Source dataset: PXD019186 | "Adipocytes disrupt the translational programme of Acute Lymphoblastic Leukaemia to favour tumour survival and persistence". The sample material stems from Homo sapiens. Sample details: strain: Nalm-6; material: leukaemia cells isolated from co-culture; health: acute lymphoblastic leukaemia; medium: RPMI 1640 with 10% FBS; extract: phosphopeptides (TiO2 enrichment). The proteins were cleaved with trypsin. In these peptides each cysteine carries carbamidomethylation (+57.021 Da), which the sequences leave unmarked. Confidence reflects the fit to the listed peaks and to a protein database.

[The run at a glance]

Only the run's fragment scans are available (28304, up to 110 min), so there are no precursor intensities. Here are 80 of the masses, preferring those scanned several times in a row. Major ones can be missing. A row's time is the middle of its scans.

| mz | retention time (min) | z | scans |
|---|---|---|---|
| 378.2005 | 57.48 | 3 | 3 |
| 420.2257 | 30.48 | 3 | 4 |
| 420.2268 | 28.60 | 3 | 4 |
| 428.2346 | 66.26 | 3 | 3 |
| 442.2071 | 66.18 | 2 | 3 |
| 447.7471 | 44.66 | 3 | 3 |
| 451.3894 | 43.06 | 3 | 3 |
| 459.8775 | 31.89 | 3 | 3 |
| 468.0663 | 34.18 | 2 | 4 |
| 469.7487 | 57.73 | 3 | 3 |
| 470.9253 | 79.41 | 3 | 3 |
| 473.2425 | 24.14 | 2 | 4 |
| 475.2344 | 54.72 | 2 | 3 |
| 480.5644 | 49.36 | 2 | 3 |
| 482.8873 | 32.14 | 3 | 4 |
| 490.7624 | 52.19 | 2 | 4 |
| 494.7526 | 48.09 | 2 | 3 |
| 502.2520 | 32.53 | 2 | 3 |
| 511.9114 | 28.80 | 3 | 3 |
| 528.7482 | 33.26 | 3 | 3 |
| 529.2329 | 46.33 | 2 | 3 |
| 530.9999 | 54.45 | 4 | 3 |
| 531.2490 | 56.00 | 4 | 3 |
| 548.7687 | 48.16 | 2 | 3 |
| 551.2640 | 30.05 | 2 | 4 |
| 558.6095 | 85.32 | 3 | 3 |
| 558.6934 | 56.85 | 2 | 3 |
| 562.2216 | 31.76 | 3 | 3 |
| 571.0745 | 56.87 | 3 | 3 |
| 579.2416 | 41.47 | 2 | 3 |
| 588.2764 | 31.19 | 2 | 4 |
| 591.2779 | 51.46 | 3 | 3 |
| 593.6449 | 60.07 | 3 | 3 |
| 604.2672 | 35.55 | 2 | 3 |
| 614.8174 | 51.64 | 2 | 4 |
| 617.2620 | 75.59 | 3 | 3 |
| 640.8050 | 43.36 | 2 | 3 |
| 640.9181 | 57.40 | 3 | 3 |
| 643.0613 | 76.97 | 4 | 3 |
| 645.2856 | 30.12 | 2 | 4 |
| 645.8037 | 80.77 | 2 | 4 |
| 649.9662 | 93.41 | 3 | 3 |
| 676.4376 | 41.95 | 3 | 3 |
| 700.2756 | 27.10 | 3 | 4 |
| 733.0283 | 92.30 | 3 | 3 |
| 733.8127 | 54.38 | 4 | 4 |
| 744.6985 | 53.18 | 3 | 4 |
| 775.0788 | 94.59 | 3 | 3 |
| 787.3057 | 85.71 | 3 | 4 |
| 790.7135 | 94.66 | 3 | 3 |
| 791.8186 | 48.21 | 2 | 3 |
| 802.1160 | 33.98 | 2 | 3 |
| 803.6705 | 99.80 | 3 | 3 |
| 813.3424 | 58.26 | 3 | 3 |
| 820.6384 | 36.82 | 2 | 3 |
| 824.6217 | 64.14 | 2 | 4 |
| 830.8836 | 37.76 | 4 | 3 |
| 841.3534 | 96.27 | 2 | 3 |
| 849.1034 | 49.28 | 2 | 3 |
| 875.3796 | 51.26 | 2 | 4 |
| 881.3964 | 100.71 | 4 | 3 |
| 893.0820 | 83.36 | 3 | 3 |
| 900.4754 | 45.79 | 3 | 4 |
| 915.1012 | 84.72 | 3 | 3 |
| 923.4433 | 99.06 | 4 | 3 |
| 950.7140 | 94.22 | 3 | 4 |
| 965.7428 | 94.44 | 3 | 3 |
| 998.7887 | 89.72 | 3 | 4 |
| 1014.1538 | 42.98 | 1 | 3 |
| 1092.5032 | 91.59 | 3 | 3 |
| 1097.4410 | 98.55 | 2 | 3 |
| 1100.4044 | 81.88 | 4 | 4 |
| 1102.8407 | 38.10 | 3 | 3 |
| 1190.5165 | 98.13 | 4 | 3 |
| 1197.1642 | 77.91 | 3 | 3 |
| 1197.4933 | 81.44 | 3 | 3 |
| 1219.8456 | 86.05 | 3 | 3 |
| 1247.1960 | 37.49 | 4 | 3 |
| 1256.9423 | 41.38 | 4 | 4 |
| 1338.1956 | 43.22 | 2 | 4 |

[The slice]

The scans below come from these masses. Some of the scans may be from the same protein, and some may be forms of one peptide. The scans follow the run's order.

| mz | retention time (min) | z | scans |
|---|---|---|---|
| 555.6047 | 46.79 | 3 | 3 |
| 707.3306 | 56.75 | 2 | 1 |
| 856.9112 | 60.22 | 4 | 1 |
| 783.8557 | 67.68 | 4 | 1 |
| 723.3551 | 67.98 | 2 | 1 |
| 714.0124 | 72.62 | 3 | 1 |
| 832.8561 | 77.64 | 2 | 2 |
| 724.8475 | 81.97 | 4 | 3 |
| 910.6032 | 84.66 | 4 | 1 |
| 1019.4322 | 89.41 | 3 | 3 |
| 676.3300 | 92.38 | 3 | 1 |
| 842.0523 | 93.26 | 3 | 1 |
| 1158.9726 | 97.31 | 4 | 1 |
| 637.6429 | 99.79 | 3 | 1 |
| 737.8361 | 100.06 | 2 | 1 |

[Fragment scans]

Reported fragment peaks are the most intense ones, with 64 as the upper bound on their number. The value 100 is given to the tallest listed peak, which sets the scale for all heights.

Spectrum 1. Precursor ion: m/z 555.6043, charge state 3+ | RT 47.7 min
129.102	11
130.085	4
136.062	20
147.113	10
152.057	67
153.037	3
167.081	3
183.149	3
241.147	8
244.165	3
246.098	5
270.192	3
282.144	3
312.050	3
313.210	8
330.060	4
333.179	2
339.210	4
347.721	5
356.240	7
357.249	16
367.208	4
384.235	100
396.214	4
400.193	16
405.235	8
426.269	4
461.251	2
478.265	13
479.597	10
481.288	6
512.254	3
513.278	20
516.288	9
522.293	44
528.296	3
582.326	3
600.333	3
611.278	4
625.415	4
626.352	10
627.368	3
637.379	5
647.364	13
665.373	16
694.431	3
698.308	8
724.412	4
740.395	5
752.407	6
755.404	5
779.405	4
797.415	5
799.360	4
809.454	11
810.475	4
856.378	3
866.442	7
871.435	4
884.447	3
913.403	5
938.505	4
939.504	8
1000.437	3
Proposed sequence: RINPPSSGGTSSS[Phospho]PIK (probable, 85%) / RINPPSSGGTSS[Phospho]SPIK (outside chance, 10%)
Localization is not certain.
Source protein: POU domain, class 2, transcription factor 1 (POU2F1, P14859)
Fragment annotation for the first candidate: 129.102 y1-H2O, 130.085 y1-NH3, 147.113 y1, 241.147 b4++, 270.192 b2, 282.144 internal-PPS, 356.240 a3, 357.249 y3, 367.208 b3-NH3, 384.235 b3, 396.214 b8-H2O++, 426.269 y4-H3PO4, 481.288 b4, 600.333 y6-H3PO4, 611.278 y5, 637.379 a6, 647.364 b6-H2O, 665.373 b6, 698.308 y6, 724.412 a7, 752.407 b7, 799.360 y7, 856.378 y8, 866.442 b9, 913.403 y9, 1000.437 y10

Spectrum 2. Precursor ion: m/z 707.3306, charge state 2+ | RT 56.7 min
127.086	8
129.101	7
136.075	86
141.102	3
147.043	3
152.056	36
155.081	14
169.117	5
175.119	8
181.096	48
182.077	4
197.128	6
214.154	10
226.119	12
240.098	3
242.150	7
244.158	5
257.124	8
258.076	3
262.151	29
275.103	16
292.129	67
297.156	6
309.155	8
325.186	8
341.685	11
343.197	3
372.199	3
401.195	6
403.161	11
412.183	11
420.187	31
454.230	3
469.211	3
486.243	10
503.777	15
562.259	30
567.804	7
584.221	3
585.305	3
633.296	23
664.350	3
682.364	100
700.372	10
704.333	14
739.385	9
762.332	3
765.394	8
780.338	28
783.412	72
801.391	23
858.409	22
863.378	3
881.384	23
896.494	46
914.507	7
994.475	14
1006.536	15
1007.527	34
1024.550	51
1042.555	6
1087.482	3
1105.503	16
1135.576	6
Proposed sequence: YQQITPVNQS[Phospho]R (secure, 99%)
Source protein: Mitogen-activated protein kinase kinase kinase 20 (MAP3K20, Q9NYL2)
Fragment annotation: 136.075 immonium Y, 175.119 y1, 197.128 internal-PV, 214.154 internal-QI-CO, 242.150 internal-QI, 257.124 internal-QQ, 275.103 b2-NH3, 292.129 b2, 325.186 internal-QIT-H2O, 341.685 y6-H3PO4++, 343.197 internal-QIT, 372.199 y3-H3PO4, 403.161 b3-NH3, 420.187 b3, 486.243 y4-H3PO4, 584.221 y4, 585.305 y5-H3PO4, 682.364 y6-H3PO4, 762.332 y6-H2O, 780.338 y6, 783.412 y7-H3PO4, 863.378 y7-H2O, 881.384 y7, 896.494 y8-H3PO4, 994.475 y8, 1024.550 y9-H3PO4, 1105.503 y9-NH3

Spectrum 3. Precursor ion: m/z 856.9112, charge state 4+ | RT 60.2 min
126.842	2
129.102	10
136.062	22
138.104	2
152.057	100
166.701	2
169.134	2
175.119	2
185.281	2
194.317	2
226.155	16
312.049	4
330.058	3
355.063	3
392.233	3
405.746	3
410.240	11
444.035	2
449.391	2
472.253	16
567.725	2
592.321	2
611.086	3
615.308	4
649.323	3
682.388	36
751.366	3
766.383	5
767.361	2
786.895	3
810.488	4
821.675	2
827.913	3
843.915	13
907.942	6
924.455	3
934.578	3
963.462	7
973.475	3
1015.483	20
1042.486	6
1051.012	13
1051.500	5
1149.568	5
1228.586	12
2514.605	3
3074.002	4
Proposed sequence: KPTT[Phospho]PLKTT[Phospho]PVASQQNASSVCEEKPIPAER (uncertain, 45%) / KPT[Phospho]TPLKTT[Phospho]PVASQQNASSVCEEKPIPAER (outside chance, 20%) / KPTT[Phospho]PLKT[Phospho]TPVASQQNASSVCEEKPIPAER (outside chance, 10%) / KPTTPLKT[Phospho]T[Phospho]PVASQQNASSVCEEKPIPAER (outside chance, 5%) / other (outside chance, 20%)
Localization is not certain.
Source protein: B-cell linker protein (BLNK, Q8WV28)
Fragment annotation for the first candidate: 175.119 y1, 226.155 b2, 405.746 y7++, 410.240 b4-H3PO4, 472.253 y4, 682.388 y6, 751.366 y13++, 766.383 y21+++, 786.895 y14++, 810.488 y7, 843.915 y15++, 907.942 y16++, 963.462 y17-NH3++, 1015.483 y18++, 1042.486 y19-NH3++, 1051.012 y19++, 1228.586 y10

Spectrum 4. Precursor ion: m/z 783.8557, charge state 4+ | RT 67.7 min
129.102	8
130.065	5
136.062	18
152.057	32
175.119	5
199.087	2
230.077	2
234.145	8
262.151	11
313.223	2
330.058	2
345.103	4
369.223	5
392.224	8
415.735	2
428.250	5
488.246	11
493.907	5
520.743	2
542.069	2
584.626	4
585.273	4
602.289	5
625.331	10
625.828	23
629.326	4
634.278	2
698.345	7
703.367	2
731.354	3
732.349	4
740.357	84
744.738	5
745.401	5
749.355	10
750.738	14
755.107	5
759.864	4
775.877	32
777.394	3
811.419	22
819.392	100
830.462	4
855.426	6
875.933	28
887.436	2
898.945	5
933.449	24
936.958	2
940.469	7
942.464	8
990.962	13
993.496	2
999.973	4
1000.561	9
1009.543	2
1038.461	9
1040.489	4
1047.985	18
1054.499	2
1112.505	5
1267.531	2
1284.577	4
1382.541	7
Proposed sequence: KALDSNS[Phospho]LENDDLSAPGREPGHFNPESR (probable, 85%) / KALDS[Phospho]NSLENDDLSAPGREPGHFNPESR (outside chance, 10%)
Localization is not certain.
Source protein: Leucine-rich repeat flightless-interacting protein 1 (LRRFIP1, Q32MZ4)
Fragment annotation for the first candidate: 175.119 y1, 230.077 internal-ND, 262.151 y2, 313.223 b3, 345.103 internal-NDD, 428.250 b4, 488.246 y4, 493.907 y13+++, 585.273 y10++, 602.289 y5, 629.326 b6, 698.345 b7-H3PO4, 731.354 y6-H2O, 740.357 y13++, 749.355 y6, 775.877 y14++, 819.392 y15++, 875.933 y16++, 933.449 y17++, 940.469 b9-H3PO4, 990.962 y18++, 1040.489 y9, 1047.985 y19++, 1112.505 y20++, 1267.531 b11, 1284.577 b12-H3PO4, 1382.541 b12

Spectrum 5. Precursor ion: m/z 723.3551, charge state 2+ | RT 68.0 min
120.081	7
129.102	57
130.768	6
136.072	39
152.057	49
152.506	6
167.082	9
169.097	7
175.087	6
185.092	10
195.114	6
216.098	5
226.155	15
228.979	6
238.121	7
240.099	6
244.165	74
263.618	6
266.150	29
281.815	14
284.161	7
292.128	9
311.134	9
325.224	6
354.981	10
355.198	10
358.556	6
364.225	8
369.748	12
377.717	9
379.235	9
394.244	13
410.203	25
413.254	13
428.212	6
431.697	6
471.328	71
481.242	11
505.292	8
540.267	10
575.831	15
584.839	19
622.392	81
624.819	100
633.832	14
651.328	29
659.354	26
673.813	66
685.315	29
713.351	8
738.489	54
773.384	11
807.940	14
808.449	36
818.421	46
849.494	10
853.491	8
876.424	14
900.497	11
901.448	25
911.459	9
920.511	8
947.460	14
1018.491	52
Proposed sequence: GSPSVAASS[Phospho]PPAIPK (uncertain, 60%) / GSPSVAAS[Phospho]SPPAIPK (outside chance, 30%)
Localization is not certain.
Source protein: Zinc finger protein 592 (ZNF592, Q92610)
Fragment annotation for the first candidate: 129.102 y1-H2O, 226.155 y2-H2O, 244.165 y2, 266.150 internal-PPA, 284.161 internal-PSV, 311.134 b4-H2O, 355.198 internal-PSVA, 379.235 internal-PPAI, 410.203 b5-H2O, 428.212 b5, 481.242 b6-H2O, 622.392 y6, 651.328 y13++, 849.494 y9-H3PO4, 876.424 y8, 920.511 y10-H3PO4, 947.460 y9, 1018.491 y10

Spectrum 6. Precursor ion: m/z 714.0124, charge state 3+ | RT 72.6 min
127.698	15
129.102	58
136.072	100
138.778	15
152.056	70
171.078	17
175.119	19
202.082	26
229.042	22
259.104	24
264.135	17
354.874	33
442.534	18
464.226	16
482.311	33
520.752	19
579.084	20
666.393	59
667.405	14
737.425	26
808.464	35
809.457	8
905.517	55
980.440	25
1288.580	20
Proposed sequence: NSGAWETKS[Phospho]PPPAAPSPLPR (probable, 85%) / NSGAWET[Phospho]KSPPPAAPSPLPR (outside chance, 5%)
Localization is not certain.
Source protein: B-cell linker protein (BLNK, Q8WV28)
Fragment annotation for the first candidate: 175.119 y1, 202.082 b2, 259.104 b3, 482.311 y4, 520.752 b10-H3PO4++, 666.393 y6, 737.425 y7, 808.464 y8, 905.517 y9

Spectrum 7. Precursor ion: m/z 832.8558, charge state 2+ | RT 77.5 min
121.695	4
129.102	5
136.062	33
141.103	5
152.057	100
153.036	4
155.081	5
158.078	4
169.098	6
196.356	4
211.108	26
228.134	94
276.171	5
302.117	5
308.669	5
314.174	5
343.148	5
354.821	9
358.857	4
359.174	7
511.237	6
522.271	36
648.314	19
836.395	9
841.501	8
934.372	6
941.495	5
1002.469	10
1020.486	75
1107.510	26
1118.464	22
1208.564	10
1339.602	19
Proposed sequence: VQMTSPSSTGS[Phospho]PMFK (probable, 95%)
Source protein: Nuclear pore complex protein Nup153 (NUP153, P49790)
Fragment annotation: 129.102 y1-H2O, 211.108 b2-NH3, 228.134 b2, 276.171 y2-H2O, 359.174 b3, 522.271 y4, 648.314 y6-H3PO4, 836.395 y8-H3PO4, 934.372 y8, 1020.486 y10-H3PO4, 1107.510 y11-H3PO4, 1118.464 y10, 1208.564 y12-H3PO4, 1339.602 y13-H3PO4

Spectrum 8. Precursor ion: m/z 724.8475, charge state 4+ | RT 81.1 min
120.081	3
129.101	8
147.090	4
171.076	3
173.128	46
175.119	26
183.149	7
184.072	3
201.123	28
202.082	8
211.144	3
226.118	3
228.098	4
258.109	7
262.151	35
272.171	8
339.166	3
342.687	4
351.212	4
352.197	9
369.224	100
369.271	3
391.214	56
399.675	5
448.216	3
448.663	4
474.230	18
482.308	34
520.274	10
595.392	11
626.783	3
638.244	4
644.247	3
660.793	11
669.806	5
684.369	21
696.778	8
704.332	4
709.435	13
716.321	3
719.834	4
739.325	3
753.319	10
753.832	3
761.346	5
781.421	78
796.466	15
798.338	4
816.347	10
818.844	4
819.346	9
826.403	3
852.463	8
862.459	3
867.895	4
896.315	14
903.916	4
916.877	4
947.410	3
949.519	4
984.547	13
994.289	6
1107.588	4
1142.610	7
Proposed sequence: TVSS[Phospho]PPTS[Phospho]PRPGSAATVSASTSNIIPPR picked at isotope +1 (outside chance, 20%) / TVSS[Phospho]PPTSPRPGS[Phospho]AATVSASTSNIIPPR picked at isotope +1 (outside chance, 15%) / TVSS[Phospho]PPTSPRPGSAAT[Phospho]VSASTSNIIPPR picked at isotope +1 (outside chance, 10%) / TVS[Phospho]S[Phospho]PPTSPRPGSAATVSASTSNIIPPR picked at isotope +1 (outside chance, 5%) / other (uncertain, 50%)
Localization is not certain.
Source protein: Signal recognition particle subunit SRP72 (SRP72, O76094), if the peptide is right
Fragment annotation for the first candidate: 173.128 a2, 175.119 y1, 183.149 internal-IP-CO, 184.072 internal-SN-H2O, 201.123 b2, 202.082 internal-SN, 211.144 internal-IP, 272.171 y2, 351.212 y3-H2O, 352.197 y3-NH3, 369.224 y3, 482.308 y4, 595.392 y5, 709.435 y6, 796.466 y7, 818.844 b16-H2O++, 819.346 b16-H2O++ isotope, 947.410 b19-H2O++, 984.547 y9, 1142.610 y11

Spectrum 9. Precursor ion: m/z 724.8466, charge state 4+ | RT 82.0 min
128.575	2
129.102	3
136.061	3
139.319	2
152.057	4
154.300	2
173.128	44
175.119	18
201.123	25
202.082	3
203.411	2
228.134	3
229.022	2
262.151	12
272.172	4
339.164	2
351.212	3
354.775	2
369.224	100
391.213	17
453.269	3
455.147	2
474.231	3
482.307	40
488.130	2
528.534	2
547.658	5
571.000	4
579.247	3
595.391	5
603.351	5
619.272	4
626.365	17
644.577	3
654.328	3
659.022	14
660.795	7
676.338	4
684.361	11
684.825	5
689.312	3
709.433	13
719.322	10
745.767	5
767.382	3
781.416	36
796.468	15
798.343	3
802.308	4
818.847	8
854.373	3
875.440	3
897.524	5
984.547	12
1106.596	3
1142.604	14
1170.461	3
Proposed sequence: TVSS[Phospho]PPTS[Phospho]PRPGSAATVSASTSNIIPPR picked at isotope +1 (uncertain, 40%) / TVS[Phospho]SPPTS[Phospho]PRPGSAATVSASTSNIIPPR picked at isotope +1 (outside chance, 20%) / TVS[Phospho]S[Phospho]PPTSPRPGSAATVSASTSNIIPPR picked at isotope +1 (outside chance, 5%) / TVSS[Phospho]PPT[Phospho]SPRPGSAATVSASTSNIIPPR picked at isotope +1 (outside chance, 5%) / other (outside chance, 30%)
Localization is not certain.
Source protein: Signal recognition particle subunit SRP72 (SRP72, O76094), if the peptide is right
Fragment annotation for the first candidate: 173.128 a2, 175.119 y1, 201.123 b2, 202.082 internal-SN, 228.134 internal-NI, 272.172 y2, 351.212 y3-H2O, 369.224 y3, 455.147 b4, 482.307 y4, 595.391 y5, 709.433 y6, 796.468 y7, 818.847 b16-H2O++, 897.524 y8, 984.547 y9, 1142.604 y11, 1170.461 b10

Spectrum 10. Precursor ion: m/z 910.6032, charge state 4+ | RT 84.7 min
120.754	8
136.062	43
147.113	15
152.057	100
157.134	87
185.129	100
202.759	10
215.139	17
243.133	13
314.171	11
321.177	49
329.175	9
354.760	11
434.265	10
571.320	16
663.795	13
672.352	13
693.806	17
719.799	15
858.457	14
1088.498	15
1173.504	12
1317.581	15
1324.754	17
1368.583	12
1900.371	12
Proposed sequence: IALES[Phospho]EGRPEEQMESDNCS[Phospho]GGDDDWTHLSSK (uncertain, 45%) / IALESEGRPEEQMES[Phospho]DNCS[Phospho]GGDDDWTHLSSK (outside chance, 25%) / IALES[Phospho]EGRPEEQMES[Phospho]DNCSGGDDDWTHLSSK (outside chance, 20%)
Localization is not certain.
Source protein: Sequestosome-1 (SQSTM1, Q13501)
Fragment annotation for the first candidate: 147.113 y1, 157.134 a2, 185.129 b2, 215.139 internal-LE-CO, 243.133 internal-LE, 314.171 internal-ALE, 321.177 y3, 434.265 y4, 571.320 y5, 693.806 y13-H3PO4++, 858.457 y7, 1088.498 y9, 1317.581 y12

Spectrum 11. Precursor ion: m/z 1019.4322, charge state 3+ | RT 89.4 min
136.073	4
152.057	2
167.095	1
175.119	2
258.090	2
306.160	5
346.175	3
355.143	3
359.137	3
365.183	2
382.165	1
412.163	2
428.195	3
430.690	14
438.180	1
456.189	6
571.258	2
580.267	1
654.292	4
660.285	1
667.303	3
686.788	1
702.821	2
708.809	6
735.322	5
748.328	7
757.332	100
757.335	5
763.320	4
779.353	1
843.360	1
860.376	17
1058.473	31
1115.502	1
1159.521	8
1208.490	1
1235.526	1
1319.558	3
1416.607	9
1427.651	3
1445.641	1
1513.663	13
Proposed sequence: YSLADQTSGDQS[Phospho]PLPPCTPTPPCAEMR (favoured, 75%) / YSLADQTS[Phospho]GDQSPLPPCTPTPPCAEMR (outside chance, 15%) / other (outside chance, 10%)
Localization is not certain.
Source protein: Tyrosine-protein phosphatase non-receptor type 11 (PTPN11, Q06124)
Fragment annotation for the first candidate: 175.119 y1, 258.090 internal-PC, 306.160 y2, 346.175 b3-H2O, 355.143 internal-PPC, 359.137 internal-PCT, 382.165 y6++, 430.690 y7++, 456.189 internal-PPCT, 571.258 y10-H2O++, 580.267 y10++, 654.292 internal-PPCTPT, 660.285 y11++, 708.809 y12++, 748.328 y13-H2O++, 757.335 y13++, 763.320 y6, 779.353 b7, 843.360 y7-NH3, 860.376 y7, 1058.473 y9, 1159.521 y10, 1235.526 b12-H3PO4, 1319.558 y11, 1416.607 y12, 1445.641 b14-H3PO4, 1513.663 y13

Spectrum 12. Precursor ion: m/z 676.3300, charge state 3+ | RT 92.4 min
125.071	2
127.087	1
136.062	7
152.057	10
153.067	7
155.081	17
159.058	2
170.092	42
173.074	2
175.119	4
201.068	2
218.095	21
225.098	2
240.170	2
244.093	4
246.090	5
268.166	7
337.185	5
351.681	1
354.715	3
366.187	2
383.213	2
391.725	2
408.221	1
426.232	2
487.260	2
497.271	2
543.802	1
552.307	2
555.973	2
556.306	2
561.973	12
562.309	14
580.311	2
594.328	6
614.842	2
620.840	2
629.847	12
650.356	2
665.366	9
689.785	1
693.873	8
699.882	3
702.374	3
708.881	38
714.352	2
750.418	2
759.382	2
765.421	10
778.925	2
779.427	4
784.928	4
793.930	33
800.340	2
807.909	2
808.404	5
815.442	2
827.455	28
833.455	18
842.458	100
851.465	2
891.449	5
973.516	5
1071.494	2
Proposed sequence: NMPGLSAATLASLGGTS[Phospho]SRR (uncertain, 40%) / NMPGLSAATLASLGGTSS[Phospho]RR (uncertain, 40%) / NMPGLSAATLASLGGT[Phospho]SSRR (outside chance, 20%)
Localization is not certain.
Source protein: Leucine-rich repeat flightless-interacting protein 1 (LRRFIP1, Q32MZ4)
Fragment annotation for the first candidate: 127.087 internal-PG-CO, 155.081 internal-PG, 175.119 y1, 218.095 a2, 246.090 b2, 268.166 internal-PGL, 351.681 y7-H3PO4++, 426.232 internal-PGLSA, 487.260 y10-H3PO4++, 497.271 internal-PGLSAA, 543.802 y11-H3PO4++, 594.328 y12-H3PO4++, 629.847 y13-H3PO4++, 665.366 y14-H3PO4++, 708.881 y15-H3PO4++, 714.352 y14++, 765.421 y16-H3PO4++, 793.930 y17-H3PO4++, 800.340 y7, 815.442 y8-H3PO4, 842.458 y18-H3PO4++, 891.449 y18++, 973.516 y10-H3PO4, 1071.494 y10

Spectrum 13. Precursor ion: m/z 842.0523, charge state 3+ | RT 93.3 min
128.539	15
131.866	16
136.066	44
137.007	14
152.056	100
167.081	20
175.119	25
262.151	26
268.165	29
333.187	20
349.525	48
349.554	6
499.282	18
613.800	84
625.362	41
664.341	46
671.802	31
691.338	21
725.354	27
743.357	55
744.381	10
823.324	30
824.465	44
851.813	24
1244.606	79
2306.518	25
Proposed sequence: ATLVESSTSGFTPGGGGSS[Phospho]VSMIASR picked at isotope +1 (outside chance, 35%) / ATLVESSTSGFTPGGGGS[Phospho]SVSMIASR picked at isotope +1 (outside chance, 20%) / other (uncertain, 45%)
Localization is not certain.
Source protein: Nuclear autoantigenic sperm protein (NASP, P49321), if the peptide is right
Fragment annotation for the first candidate: 175.119 y1, 262.151 y2, 268.165 b3-H2O, 333.187 y3, 664.341 y6, 671.802 y14++, 1244.606 y14-H3PO4

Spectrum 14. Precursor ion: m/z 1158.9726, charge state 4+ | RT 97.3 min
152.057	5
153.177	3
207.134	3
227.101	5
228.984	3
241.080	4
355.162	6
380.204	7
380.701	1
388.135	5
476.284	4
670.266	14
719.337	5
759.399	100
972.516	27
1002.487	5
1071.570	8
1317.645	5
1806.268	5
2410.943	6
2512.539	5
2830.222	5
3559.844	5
Proposed sequence: unidentified

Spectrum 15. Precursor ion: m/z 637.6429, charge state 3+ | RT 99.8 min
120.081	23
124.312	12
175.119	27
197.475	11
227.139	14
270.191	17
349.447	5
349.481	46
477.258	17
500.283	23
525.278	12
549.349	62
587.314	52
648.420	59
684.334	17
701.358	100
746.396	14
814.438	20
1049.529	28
Proposed sequence: RIPS[Phospho]IVSS[Phospho]PLNSPLDR (probable, 85%) / RIPS[Phospho]IVS[Phospho]SPLNSPLDR (outside chance, 15%)
Localization is not certain.
Source protein: Nuclear pore complex protein Nup153 (NUP153, P49790)
Fragment annotation for the first candidate: 175.119 y1, 270.191 b2, 500.283 y4, 549.349 b5-H3PO4, 587.314 y5, 648.420 b6-H3PO4, 684.334 y6-NH3, 701.358 y6, 746.396 b6, 814.438 y7

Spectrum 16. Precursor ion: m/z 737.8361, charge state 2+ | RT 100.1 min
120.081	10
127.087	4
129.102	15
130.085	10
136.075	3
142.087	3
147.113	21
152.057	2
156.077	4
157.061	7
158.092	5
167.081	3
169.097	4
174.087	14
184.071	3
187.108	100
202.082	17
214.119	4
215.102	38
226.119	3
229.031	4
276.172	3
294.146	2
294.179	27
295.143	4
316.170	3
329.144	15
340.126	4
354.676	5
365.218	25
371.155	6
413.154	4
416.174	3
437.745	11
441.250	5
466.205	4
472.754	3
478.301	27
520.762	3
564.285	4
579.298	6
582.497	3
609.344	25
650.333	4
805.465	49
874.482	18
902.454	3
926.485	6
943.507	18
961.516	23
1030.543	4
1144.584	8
Proposed sequence: DVNSSS[Phospho]PVMLAFK (secure, 98%)
Source protein: Translin-associated protein X (TSNAX, Q99598)
Fragment annotation: 120.081 immonium F, 129.102 y1-H2O, 130.085 y1-NH3, 147.113 y1, 174.087 internal-NS-CO, 184.071 internal-NS-H2O, 187.108 a2, 202.082 internal-NS, 214.119 internal-VN, 215.102 b2, 276.172 y2-H2O, 294.179 y2, 316.170 internal-MLA, 329.144 b3, 365.218 y3, 416.174 b4, 437.745 y8-H3PO4++, 441.250 internal-PVML, 478.301 y4, 609.344 y5, 805.465 y7, 874.482 y8-H3PO4, 961.516 y9-H3PO4

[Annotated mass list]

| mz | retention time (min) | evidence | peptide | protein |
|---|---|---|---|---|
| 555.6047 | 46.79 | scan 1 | RINPPSSGGTSSS[Phospho]PIK (site uncertain) | POU2F1 |
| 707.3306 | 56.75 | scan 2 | YQQITPVNQS[Phospho]R | MAP3K20 |
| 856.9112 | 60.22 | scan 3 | KPTT[Phospho]PLKTT[Phospho]PVASQQNASSVCEEKPIPAER (site uncertain) | BLNK |
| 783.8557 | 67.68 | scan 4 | KALDSNS[Phospho]LENDDLSAPGREPGHFNPESR (site uncertain) | LRRFIP1 |
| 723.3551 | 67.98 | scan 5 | GSPSVAASS[Phospho]PPAIPK (site uncertain) | ZNF592 |
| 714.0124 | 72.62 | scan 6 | NSGAWETKS[Phospho]PPPAAPSPLPR (site uncertain) | BLNK |
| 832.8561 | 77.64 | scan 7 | VQMTSPSSTGS[Phospho]PMFK | NUP153 |
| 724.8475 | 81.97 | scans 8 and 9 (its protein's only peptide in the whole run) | TVSS[Phospho]PPTS[Phospho]PRPGSAATVSASTSNIIPPR picked at isotope +1 (only a guess) | SRP72, if the peptide is right (rests on one peptide) |
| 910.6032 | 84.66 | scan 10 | IALES[Phospho]EGRPEEQMESDNCS[Phospho]GGDDDWTHLSSK (site uncertain) | SQSTM1 |
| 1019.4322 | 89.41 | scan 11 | YSLADQTSGDQS[Phospho]PLPPCTPTPPCAEMR (site uncertain) | PTPN11 |
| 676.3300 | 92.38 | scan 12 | NMPGLSAATLASLGGTS[Phospho]SRR (site uncertain) | LRRFIP1 |
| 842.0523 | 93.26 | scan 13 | ATLVESSTSGFTPGGGGSS[Phospho]VSMIASR picked at isotope +1 (only a guess) | NASP, if the peptide is right |
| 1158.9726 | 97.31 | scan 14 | unassigned | - |
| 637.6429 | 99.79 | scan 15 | RIPS[Phospho]IVSS[Phospho]PLNSPLDR (site uncertain) | NUP153 |
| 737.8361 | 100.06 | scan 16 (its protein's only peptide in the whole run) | DVNSSS[Phospho]PVMLAFK | TSNAX (rests on one peptide) |

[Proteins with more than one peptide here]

- Scans 3 and 6: 2 peptides of B-cell linker protein (BLNK, Q8WV28). These scans cover residues 228-247 and 251-280 of its 456 residues.
- Scans 4 and 12: 2 peptides of Leucine-rich repeat flightless-interacting protein 1 (LRRFIP1, Q32MZ4). These scans cover residues 99-118 and 762-789 of its 808 residues.
- Scans 7 and 15: 2 peptides of Nuclear pore complex protein Nup153 (NUP153, P49790). These scans cover residues 327-342 and 512-526 of its 1475 residues.